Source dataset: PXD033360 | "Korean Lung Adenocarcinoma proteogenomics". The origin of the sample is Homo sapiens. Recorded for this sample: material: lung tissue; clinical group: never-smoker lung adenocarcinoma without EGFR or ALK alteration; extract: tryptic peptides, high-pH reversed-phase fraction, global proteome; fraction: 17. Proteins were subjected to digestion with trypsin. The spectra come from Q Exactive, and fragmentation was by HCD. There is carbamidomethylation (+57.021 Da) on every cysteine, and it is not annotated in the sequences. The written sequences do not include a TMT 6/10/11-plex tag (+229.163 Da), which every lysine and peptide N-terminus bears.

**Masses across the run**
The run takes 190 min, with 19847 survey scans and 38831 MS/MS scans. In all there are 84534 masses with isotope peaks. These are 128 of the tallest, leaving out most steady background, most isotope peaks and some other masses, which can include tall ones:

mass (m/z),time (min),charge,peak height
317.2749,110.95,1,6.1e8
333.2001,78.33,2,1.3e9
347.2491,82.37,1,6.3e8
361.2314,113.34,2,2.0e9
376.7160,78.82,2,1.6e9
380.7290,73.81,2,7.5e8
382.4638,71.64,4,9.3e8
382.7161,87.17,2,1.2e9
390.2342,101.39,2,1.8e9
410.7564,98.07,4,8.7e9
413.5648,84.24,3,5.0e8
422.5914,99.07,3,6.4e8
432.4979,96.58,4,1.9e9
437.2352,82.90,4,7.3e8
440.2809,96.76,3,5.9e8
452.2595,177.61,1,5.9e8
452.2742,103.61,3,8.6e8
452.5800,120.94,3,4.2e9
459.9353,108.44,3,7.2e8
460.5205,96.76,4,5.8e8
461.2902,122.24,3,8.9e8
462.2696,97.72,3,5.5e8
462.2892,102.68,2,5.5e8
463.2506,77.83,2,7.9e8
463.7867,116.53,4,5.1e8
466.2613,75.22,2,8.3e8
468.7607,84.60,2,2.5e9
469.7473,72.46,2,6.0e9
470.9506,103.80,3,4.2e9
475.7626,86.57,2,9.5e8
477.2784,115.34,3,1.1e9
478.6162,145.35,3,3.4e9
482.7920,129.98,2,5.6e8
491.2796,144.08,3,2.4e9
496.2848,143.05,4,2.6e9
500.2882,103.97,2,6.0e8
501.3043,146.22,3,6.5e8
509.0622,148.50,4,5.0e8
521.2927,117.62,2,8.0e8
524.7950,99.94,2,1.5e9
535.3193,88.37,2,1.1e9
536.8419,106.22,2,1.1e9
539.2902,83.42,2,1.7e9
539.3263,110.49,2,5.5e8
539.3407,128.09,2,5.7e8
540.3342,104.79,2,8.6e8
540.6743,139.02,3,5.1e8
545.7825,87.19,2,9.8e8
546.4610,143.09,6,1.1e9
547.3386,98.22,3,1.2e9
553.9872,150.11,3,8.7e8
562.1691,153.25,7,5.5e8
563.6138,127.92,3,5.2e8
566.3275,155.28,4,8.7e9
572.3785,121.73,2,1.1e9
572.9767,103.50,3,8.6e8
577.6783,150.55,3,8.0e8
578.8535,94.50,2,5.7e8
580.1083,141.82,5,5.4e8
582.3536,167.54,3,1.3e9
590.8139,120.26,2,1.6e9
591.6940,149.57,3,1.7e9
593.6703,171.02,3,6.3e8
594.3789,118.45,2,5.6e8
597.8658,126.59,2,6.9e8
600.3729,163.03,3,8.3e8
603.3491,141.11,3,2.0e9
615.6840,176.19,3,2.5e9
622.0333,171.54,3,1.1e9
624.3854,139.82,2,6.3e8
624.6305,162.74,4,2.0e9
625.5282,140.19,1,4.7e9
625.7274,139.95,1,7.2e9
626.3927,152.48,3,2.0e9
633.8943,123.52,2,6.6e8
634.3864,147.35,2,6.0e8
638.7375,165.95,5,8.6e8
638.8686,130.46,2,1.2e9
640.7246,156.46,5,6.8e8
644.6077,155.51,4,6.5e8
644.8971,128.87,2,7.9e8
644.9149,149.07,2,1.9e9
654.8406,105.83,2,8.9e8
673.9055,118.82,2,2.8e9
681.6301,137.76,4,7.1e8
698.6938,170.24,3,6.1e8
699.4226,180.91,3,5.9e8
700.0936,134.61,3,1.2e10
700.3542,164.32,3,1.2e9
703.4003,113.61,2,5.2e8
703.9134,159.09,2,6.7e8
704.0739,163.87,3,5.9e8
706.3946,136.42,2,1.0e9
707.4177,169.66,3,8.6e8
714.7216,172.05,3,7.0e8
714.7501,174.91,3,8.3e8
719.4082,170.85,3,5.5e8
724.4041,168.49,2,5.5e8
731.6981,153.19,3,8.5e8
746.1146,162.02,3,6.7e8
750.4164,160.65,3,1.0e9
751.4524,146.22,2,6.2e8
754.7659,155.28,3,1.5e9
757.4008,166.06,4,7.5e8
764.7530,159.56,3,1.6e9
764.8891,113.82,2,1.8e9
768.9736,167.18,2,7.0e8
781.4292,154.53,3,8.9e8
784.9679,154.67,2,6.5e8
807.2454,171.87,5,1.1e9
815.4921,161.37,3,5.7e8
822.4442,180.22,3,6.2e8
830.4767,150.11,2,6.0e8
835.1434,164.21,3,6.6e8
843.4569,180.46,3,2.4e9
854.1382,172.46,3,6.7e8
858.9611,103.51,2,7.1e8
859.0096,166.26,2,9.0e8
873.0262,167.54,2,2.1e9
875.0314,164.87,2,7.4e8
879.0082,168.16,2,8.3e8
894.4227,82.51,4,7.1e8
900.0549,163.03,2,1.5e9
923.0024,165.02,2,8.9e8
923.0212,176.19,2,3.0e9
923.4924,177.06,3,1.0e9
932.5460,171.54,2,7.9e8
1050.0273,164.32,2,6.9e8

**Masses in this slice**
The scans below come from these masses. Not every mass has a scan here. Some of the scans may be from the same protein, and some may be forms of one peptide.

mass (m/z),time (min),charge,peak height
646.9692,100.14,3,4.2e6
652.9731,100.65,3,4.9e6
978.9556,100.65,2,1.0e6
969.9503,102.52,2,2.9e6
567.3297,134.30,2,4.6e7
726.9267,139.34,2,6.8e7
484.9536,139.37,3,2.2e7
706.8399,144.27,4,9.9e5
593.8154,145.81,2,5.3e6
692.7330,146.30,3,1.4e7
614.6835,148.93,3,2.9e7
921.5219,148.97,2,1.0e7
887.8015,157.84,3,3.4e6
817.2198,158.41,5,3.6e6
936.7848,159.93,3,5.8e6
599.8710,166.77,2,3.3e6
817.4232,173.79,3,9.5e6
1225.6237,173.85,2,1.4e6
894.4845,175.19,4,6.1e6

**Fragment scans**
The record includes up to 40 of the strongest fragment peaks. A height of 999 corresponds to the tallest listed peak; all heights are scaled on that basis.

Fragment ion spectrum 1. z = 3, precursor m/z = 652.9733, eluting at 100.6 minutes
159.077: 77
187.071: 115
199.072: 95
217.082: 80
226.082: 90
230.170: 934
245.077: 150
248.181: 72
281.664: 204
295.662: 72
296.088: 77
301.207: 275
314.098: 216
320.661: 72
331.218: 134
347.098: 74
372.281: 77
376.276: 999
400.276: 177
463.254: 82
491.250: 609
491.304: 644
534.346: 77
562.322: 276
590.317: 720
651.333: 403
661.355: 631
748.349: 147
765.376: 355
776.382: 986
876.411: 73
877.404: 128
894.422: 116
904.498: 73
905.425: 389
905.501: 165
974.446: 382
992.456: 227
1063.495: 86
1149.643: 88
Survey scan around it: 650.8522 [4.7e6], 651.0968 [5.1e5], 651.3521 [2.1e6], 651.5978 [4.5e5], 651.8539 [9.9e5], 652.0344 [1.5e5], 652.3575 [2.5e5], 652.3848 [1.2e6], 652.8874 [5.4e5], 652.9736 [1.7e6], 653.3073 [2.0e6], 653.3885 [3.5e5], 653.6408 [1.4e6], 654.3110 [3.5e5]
Peak annotations:
- y1 +K, 376.276
- y2 +D, 491.304
- y3 +C, 651.333
- y4 +N, 765.376
- y5 +E, 894.422
- b1 +T, 331.218
- b2 +C, 491.250
- b3 +V, 590.317
- b4 +A, 661.355
- b5 +D, 776.382
- b6 +E, 905.425
- b7 +S, 992.456
- b8 +A, 1063.495
- y4-NH3, 748.349
- y5-H2O, 876.411
- b7-H2O, 974.446
- a2, 463.254
- a3, 562.322
- SA internal, 159.077
- AD internal, 187.071
- ES-H2O internal, 199.072
- ES internal, 217.082
- DE internal, 245.077
- cleaved tag, 230.170
Peptide candidates:
1) TCVADESAENCDK (99%)

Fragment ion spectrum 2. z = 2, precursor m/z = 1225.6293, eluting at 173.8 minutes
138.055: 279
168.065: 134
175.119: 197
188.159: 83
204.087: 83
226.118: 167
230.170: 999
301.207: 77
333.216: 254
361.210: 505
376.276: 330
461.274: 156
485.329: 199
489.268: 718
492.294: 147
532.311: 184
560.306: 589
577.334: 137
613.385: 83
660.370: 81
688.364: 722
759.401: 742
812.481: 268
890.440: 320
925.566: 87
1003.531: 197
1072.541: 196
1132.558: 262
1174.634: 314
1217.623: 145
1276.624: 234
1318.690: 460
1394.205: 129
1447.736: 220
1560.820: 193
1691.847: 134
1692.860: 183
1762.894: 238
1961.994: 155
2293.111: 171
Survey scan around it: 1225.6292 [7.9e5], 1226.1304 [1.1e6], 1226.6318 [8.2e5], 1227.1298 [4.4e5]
Peak annotations:
- y1 +R, 175.119
- y4 +GLF, 492.294
- y10, 1174.634
- y12 +GS, 1318.690
- y13 +E, 1447.736
- y14 +L, 1560.820
- y15 +M, 1691.847
- y16 +A, 1762.894
- y18 +AQ, 1961.994
- b1 +M, 361.210
- b2 +Q, 489.268
- b3 +A, 560.306
- b4 +Q, 688.364
- b5 +A, 759.401
- b6 +M, 890.440
- b7 +L, 1003.531
- b8 +E, 1132.558
- b10 +GS, 1276.624
- a1, 333.216
- a2, 461.274
- a3, 532.311
- a4, 660.370
- PQ internal, 226.118
- cleaved tag, 230.170
- y15 13C, 1692.860
Peptide candidates:
1) MQAQAMLEGSPQLNMVGLFR (99%)

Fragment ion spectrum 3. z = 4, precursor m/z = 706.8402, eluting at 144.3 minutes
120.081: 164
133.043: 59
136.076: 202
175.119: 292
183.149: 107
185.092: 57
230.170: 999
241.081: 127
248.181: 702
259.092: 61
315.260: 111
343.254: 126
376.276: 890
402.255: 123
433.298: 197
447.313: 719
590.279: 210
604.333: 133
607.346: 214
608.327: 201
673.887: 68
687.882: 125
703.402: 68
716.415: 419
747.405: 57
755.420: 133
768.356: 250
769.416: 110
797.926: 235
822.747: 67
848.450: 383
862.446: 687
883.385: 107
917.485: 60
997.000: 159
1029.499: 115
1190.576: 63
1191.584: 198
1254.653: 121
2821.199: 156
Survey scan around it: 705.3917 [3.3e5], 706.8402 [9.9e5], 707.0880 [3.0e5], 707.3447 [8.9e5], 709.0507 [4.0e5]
Peak annotations: -
Peptide candidates: unassigned

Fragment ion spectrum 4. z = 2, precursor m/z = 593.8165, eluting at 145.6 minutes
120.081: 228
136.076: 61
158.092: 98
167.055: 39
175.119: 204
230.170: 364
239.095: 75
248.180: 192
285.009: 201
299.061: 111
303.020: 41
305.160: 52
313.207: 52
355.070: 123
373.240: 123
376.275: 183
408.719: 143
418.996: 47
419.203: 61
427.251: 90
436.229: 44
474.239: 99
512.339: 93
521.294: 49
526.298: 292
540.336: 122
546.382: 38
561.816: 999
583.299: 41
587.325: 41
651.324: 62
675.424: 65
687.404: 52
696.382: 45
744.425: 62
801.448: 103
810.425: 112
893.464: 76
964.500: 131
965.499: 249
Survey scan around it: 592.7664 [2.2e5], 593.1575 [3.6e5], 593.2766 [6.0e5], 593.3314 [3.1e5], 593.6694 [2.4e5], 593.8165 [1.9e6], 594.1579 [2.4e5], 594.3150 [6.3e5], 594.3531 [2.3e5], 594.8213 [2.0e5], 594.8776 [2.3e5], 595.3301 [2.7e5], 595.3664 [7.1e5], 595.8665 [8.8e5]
Peak annotations:
- y1 +R, 175.119
- y4 +GGF, 436.229
- y5 +F, 583.299
- y6 +I, 696.382
- y7 +N, 810.425
- y1-NH3, 158.092
- y2-NH3, 305.160
- y4-NH3, 419.203
- b2-CH4SO, 427.251
- b3-CH4SO, 540.336
- b4-CH4SO, 687.404
- b5-CH4SO, 744.425
- b6-CH4SO, 801.448
- precursor-CH4SO++, 561.816
- imm. F, 120.081
- cleaved tag, 230.170
Peptide candidates:
1) M[Oxidation]NIFGGFR (99%)

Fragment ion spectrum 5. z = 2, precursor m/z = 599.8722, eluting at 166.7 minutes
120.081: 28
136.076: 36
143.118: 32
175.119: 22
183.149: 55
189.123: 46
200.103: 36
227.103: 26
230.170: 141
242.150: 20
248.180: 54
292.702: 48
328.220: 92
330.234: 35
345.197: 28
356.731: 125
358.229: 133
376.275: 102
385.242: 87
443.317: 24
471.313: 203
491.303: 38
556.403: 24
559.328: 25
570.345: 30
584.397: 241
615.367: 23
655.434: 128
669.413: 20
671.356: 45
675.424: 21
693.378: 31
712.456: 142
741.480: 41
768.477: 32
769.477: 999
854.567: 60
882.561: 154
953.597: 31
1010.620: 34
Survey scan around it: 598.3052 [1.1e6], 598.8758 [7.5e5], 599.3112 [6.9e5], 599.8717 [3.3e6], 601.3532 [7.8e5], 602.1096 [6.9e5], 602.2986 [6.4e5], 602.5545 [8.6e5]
Peak annotations:
- y2 +AV, 189.123
- b1 +Q, 358.229
- b2 +L, 471.313
- b3 +L, 584.397
- b4 +A, 655.434
- b5 +G, 712.456
- b6 +G, 769.477
- b7 +I, 882.561
- b8 +A, 953.597
- b9 +G, 1010.620
- a1, 330.234
- a2, 443.317
- a3, 556.403
- a6, 741.480
- a7, 854.567
- AGA internal, 200.103
- LAG internal, 242.150
- cleaved tag, 230.170
Peptide candidates:
1) QLLAGGIAGAV (99%)

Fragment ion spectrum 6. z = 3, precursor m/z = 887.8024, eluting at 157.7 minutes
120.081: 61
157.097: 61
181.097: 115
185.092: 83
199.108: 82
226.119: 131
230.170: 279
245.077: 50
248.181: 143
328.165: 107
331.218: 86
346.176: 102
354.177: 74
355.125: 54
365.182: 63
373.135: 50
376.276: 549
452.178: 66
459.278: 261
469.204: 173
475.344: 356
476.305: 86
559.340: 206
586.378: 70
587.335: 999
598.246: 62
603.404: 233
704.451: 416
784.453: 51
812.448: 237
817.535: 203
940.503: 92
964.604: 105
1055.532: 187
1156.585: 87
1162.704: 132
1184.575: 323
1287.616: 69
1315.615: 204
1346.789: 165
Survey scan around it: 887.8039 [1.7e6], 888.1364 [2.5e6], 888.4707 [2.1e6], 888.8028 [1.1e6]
Peak annotations:
- y1 +K, 376.276
- y2 +V, 475.344
- y3 +Q, 603.404
- y4 +T, 704.451
- y5 +L, 817.535
- y6 +F, 964.604
- y8 +PT, 1162.704
- y10 +PS, 1346.789
- b1 +T, 331.218
- b2 +Q, 459.278
- b3 +Q, 587.335
- b5 +PQ, 812.448
- b6 +Q, 940.503
- b7 +D, 1055.532
- b8 +E, 1184.575
- b9 +M, 1315.615
- y3-NH3, 586.378
- a3, 559.340
- a5, 784.453
- a8, 1156.585
- a9, 1287.616
- PS-CO internal, 157.097
- PT-H2O internal, 181.097
- PS internal, 185.092
- PT internal, 199.108
- QP internal, 226.119
- DE internal, 245.077
- PTF-H2O internal, 328.165
- PTF internal, 346.176
- QQP internal, 354.177
- QDE-H2O internal, 355.125
- QDE internal, 373.135
- PQQD internal, 469.204
- PQQDE internal, 598.246
- imm. F, 120.081
- cleaved tag, 230.170
Peptide candidates:
1) TQQPQQDEMPSPTFLTQVK (99%)

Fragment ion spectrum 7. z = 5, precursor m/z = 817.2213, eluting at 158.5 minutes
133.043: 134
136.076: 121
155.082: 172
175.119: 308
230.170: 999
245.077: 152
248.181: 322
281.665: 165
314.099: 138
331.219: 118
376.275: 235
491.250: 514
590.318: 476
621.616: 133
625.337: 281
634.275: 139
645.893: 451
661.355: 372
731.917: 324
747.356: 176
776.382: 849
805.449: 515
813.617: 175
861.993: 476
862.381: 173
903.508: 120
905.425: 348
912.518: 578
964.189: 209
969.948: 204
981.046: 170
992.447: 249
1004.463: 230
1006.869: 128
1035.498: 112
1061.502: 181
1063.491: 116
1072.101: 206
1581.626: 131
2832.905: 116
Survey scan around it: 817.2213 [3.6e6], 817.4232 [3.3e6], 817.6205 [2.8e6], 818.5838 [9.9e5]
Peak annotations: -
Peptide candidates: no peptide assigned

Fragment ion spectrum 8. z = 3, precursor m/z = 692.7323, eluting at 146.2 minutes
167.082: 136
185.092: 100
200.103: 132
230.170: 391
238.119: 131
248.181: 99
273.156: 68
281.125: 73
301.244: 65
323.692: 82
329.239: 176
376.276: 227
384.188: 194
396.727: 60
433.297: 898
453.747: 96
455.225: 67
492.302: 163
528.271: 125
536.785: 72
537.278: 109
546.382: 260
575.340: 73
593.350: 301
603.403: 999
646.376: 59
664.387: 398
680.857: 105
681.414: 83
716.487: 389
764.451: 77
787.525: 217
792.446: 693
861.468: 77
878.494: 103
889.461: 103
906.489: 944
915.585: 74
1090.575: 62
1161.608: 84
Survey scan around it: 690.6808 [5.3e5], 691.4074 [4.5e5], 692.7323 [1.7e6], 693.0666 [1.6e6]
Peak annotations:
- y1 +K, 376.276
- y2 +G, 433.297
- y3 +L, 546.382
- y4 +G, 603.403
- y5 +L, 716.487
- y6 +A, 787.525
- y7 +Q, 915.585
- b1 +V, 329.239
- b2 +Y, 492.302
- b3 +T, 593.350
- b4 +A, 664.387
- b5 +Q, 792.446
- b6 +N, 906.489
- b8 +PS, 1090.575
- b9 +A, 1161.608
- b3-H2O, 575.340
- b4-H2O, 646.376
- b6-NH3, 889.461
- a1, 301.244
- a5, 764.451
- a6, 878.494
- PS-H2O internal, 167.082
- PS internal, 185.092
- AQ internal, 200.103
- PSAQ internal, 384.188
- PSAQA internal, 455.225
- cleaved tag, 230.170
Peptide candidates:
1) VYTAQNPSAQALGLGK (99%)

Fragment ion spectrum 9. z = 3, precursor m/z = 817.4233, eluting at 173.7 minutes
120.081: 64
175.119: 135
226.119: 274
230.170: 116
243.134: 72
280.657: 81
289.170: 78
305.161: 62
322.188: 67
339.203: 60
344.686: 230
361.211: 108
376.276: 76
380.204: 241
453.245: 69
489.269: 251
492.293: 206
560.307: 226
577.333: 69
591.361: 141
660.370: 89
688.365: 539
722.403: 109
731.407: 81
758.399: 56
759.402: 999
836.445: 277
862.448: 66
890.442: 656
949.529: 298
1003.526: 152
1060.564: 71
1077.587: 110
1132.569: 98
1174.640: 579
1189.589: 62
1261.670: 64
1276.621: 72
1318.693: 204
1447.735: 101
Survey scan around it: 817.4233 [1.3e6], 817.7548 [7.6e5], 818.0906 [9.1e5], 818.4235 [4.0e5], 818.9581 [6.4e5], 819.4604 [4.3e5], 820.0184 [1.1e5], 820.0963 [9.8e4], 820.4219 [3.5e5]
The same neutral mass as scan 2, at another charge and at about the same time. Recurring here: that scan's b7, b8, b10, y1, y4, y10, y12 and y13.
Peak annotations:
- y1 +R, 175.119
- y2 +F, 322.188
- y4 +GL, 492.293
- y5 +V, 591.361
- y6 +M, 722.403
- y7 +N, 836.445
- y8 +L, 949.529
- y9 +Q, 1077.587
- y10 +P, 1174.640
- y11 +S, 1261.670
- y12 +G, 1318.693
- y13 +E, 1447.735
- b1 +M, 361.211
- b2 +Q, 489.269
- b3 +A, 560.307
- b4 +Q, 688.365
- b5 +A, 759.402
- b6 +M, 890.442
- b7 +L, 1003.526
- b8 +E, 1132.569
- b9 +G, 1189.589
- b10 +S, 1276.621
- y2-NH3, 305.161
- y9-NH3, 1060.564
- a4, 660.370
- a5, 731.407
- a6, 862.448
- PQ internal, 226.119
- LE internal, 243.134
- PQL internal, 339.203
- PQLN internal, 453.245
- imm. F, 120.081
- cleaved tag, 230.170
Peptide candidates:
1) MQAQAMLEGSPQLNMVGLFR (99%)

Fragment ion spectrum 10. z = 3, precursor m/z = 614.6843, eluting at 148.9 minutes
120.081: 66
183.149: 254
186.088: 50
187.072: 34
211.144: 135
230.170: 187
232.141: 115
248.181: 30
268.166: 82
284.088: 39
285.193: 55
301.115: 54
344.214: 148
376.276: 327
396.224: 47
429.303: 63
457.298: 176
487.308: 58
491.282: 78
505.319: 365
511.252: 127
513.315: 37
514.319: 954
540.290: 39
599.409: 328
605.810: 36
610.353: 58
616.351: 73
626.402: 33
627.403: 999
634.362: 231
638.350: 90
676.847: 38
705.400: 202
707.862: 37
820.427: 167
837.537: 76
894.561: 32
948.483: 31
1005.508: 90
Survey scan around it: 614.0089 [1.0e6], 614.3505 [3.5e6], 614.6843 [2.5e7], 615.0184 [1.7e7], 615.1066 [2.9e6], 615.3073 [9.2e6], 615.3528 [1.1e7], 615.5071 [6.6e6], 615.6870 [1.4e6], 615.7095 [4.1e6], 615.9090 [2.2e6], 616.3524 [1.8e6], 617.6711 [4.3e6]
Peak annotations:
- y1 +K, 376.276
- y2 +E, 505.319
- y3 +E, 634.362
- y4 +A, 705.400
- y5 +D, 820.427
- y6 +Q, 948.483
- y7 +G, 1005.508
- b1 +N, 344.214
- b2 +L, 457.298
- b3 +G, 514.319
- b4 +I, 627.403
- b6 +PL, 837.537
- b7 +G, 894.561
- y2-H2O, 487.308
- y3-H2O, 616.351
- a2, 429.303
- a4, 599.409
- IP-CO internal, 183.149
- GQ internal, 186.088
- DA internal, 187.072
- IP internal, 211.144
- GIP internal, 268.166
- GQD internal, 301.115
- PLGQ internal, 396.224
- PLGQD internal, 511.252
- cleaved tag, 230.170
Peptide candidates:
1) NLGIPLGQDAEEK (99%)

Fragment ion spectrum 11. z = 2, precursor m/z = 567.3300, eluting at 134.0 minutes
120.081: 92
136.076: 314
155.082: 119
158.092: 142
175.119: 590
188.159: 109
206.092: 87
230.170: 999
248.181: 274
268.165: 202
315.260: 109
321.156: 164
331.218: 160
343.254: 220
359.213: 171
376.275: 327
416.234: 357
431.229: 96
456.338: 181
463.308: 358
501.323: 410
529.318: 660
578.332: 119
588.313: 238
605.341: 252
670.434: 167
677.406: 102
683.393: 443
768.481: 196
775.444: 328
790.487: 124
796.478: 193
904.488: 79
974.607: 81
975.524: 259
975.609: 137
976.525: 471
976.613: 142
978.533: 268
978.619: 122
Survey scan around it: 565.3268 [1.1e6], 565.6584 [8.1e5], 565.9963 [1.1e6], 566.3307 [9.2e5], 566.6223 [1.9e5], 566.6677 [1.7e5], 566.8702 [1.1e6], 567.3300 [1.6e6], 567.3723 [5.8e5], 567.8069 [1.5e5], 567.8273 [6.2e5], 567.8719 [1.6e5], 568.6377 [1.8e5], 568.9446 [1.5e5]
Peak annotations:
- y1 +R, 175.119
- y5, 605.341
- y7 +GI, 775.444
- b1 +E, 359.213
- b2 +G, 416.234
- b3 +I, 529.318
- b5 +PG, 683.393
- b6 +L, 796.478
- y1-NH3, 158.092
- y2-NH3, 321.156
- y5-NH3, 588.313
- a1, 331.218
- a3, 501.323
- a6, 768.481
- PG internal, 155.082
- GIP internal, 268.165
- PGLY internal, 431.229
- imm. Y, 136.076
- cleaved tag, 230.170
Peptide candidates:
1) EGIPGLYR (99%)

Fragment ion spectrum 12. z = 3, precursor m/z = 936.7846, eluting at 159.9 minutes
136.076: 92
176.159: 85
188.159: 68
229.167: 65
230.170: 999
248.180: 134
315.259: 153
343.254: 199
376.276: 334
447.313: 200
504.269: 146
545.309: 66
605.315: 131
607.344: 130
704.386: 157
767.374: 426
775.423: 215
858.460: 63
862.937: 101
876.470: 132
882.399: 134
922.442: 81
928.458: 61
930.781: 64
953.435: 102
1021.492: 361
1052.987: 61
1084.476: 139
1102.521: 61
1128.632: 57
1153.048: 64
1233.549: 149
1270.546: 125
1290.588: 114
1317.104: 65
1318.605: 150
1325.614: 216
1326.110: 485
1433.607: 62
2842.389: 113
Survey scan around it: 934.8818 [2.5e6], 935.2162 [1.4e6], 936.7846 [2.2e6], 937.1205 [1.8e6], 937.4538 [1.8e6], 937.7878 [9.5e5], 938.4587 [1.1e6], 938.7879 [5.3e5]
Peak annotations: -
Peptide candidates: unidentified

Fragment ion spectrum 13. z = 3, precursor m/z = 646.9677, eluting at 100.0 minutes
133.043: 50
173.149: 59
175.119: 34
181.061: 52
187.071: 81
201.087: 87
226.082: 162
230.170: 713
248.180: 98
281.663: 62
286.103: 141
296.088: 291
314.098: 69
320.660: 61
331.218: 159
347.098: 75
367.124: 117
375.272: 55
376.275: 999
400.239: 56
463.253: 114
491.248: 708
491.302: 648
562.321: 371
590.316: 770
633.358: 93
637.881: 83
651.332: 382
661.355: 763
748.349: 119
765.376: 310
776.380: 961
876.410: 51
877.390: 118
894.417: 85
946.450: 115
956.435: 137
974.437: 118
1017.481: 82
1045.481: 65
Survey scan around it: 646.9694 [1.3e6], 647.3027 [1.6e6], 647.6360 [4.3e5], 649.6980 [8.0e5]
Peak annotations:
- y1 +K, 376.275
- y2 +D, 491.302
- y3 +C, 651.332
- y4 +N, 765.376
- y5 +E, 894.417
- b1 +T, 331.218
- b2 +C, 491.248
- b3 +V, 590.316
- b4 +A, 661.355
- b5 +D, 776.380
- b7 +ES[Dehydrated], 974.437
- b8 +A, 1045.481
- y4-NH3, 748.349
- y5-H2O, 876.410
- y5-NH3, 877.390
- b7-H2O, 956.435
- a2, 463.253
- a3, 562.321
- a4, 633.358
- a7, 946.450
- a8, 1017.481
- AD internal, 187.071
- AE internal, 201.087
- DES[Dehydrated]-H2O internal, 296.088
- DES[Dehydrated] internal, 314.098
- imm. C(cam), 133.043
- cleaved tag, 230.170
Peptide candidates:
1) TCVADES[Dehydrated]AENCDK (50%)
2) TCVADE[Dehydrated]SAENCDK (40%)

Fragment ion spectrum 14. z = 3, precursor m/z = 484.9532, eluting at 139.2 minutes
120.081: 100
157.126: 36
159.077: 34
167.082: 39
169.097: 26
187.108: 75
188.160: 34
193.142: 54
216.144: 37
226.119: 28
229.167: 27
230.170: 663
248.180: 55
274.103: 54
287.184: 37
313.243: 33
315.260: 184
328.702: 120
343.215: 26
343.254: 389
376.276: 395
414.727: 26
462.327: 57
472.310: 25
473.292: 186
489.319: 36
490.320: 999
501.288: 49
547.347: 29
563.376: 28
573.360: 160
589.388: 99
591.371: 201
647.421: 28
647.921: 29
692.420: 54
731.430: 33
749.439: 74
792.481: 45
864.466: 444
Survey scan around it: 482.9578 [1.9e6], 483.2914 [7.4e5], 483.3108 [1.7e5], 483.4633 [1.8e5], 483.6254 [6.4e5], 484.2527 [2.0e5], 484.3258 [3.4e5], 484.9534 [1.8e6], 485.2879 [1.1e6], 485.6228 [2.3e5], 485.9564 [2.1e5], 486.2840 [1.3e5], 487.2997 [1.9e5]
Peak annotations:
- y1 +K, 376.276
- y3 +VN, 589.388
- b1 +I, 343.254
- b2 +F, 490.320
- b3 +T, 591.371
- b4 +T, 692.420
- b5 +G, 749.439
- b6 +D, 864.466
- y2-NH3, 473.292
- b2-H2O, 472.310
- b3-H2O, 573.360
- b5-H2O, 731.430
- a1, 315.260
- a2, 462.327
- a3, 563.376
- TG internal, 159.077
- TGD internal, 274.103
- imm. F, 120.081
- cleaved tag, 230.170
Peptide candidates:
1) IFTTGDVNK (99%)

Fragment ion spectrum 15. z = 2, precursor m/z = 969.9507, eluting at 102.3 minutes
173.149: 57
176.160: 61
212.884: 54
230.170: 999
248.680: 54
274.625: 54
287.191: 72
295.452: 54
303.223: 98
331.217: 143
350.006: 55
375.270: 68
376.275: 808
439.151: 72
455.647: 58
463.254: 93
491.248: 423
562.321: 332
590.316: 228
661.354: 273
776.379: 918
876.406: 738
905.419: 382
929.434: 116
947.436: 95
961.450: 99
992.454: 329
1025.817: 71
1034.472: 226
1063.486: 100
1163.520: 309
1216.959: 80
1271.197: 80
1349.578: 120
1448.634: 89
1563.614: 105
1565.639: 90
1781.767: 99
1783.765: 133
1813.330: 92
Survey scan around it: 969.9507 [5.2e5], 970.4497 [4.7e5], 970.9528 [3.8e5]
Compared with scan 1, the neutral mass is about 18.01 Da lighter. Shared peaks include scan 1's b2, b3, b4, b5, b6, b7, b8 and y1. Moved by the same mass: that scan's y5 to 876.406.
Peak annotations:
- y1 +K, 376.275
- y5, 876.406
- y6 +A, 947.436
- y7 +S, 1034.472
- y8 +E, 1163.520
- y10 +AD, 1349.578
- y11 +V, 1448.634
- b1 +T, 331.217
- b2 +C, 491.248
- b3 +V, 590.316
- b4 +A, 661.354
- b5 +D, 776.379
- b6 +E, 905.419
- b7 +S, 992.454
- b8 +A, 1063.486
- b12, 1563.614
- y6-H2O, 929.434
- a1, 303.223
- a2, 463.254
- a3, 562.321
- cleaved tag, 230.170
Peptide candidates:
1) TCVADESAENCD[Dehydrated]K (50%)
2) TCVADESAE[Dehydrated]NCDK (35%)

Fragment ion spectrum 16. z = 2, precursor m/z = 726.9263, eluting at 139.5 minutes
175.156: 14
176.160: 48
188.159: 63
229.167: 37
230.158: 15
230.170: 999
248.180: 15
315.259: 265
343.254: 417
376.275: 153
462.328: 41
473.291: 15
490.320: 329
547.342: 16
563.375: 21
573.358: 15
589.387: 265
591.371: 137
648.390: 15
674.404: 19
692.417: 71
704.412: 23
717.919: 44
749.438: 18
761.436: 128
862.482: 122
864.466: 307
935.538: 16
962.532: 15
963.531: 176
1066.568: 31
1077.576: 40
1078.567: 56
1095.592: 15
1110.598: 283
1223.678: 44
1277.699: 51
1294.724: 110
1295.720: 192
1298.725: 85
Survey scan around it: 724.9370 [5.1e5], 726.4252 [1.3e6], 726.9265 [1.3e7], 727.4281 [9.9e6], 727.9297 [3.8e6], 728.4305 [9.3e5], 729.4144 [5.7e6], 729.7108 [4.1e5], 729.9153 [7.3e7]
The same neutral mass as scan 14, at another charge and at about the same time. Shared peaks include scan 14's b1, b2, b3, b4, b5, b6, y1 and y3.
Peak annotations:
- y1 +K, 376.275
- y3 +VN, 589.387
- y4 +D, 704.412
- y5 +G, 761.436
- y6 +T, 862.482
- y8 +FT, 1110.598
- b1 +I, 343.254
- b2 +F, 490.320
- b3 +T, 591.371
- b4 +T, 692.417
- b5 +G, 749.438
- b6 +D, 864.466
- b7 +V, 963.531
- b8 +N, 1077.576
- y2-NH3, 473.291
- b3-H2O, 573.358
- b4-H2O, 674.404
- a1, 315.259
- a2, 462.328
- a3, 563.375
- a7, 935.538
- precursor-H2O++, 717.919
- cleaved tag, 230.170
Peptide candidates:
1) IFTTGDVNK (99%)

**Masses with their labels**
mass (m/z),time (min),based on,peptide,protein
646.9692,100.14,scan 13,TCVADES[Dehydrated]AENCDK (site uncertain),ALB
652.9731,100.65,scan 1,TCVADESAENCDK,ALB
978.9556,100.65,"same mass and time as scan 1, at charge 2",TCVADESAENCDK,ALB
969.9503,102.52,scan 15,TCVADESAENCD[Dehydrated]K (site uncertain),ALB
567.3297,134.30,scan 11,EGIPGLYR,SLC25A24
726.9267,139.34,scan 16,IFTTGDVNK,SLC25A24
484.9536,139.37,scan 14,IFTTGDVNK,SLC25A24
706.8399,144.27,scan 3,no label,-
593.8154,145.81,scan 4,M[Oxidation]NIFGGFR,SLC25A24
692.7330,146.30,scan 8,VYTAQNPSAQALGLGK,PLAT
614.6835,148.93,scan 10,NLGIPLGQDAEEK,SLC25A24
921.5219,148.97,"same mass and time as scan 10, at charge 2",NLGIPLGQDAEEK,SLC25A24
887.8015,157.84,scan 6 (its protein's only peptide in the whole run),TQQPQQDEMPSPTFLTQVK,APOC2 (rests on one peptide)
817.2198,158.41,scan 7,no label,-
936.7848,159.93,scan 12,no label,-
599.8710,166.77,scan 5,QLLAGGIAGAV,SLC25A24
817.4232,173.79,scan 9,MQAQAMLEGSPQLNMVGLFR,SLC25A24
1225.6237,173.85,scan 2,MQAQAMLEGSPQLNMVGLFR,SLC25A24
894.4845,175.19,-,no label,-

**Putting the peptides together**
- Scans 2, 4, 5, 9, 10, 11, 14 and 16: 6 peptides of Mitochondrial adenyl nucleotide antiporter SLC25A24 (SLC25A24, Q6NUK1). These scans cover residues 50-71, 197-207, 232-239, 413-432 and 438-445 of its 477 residues.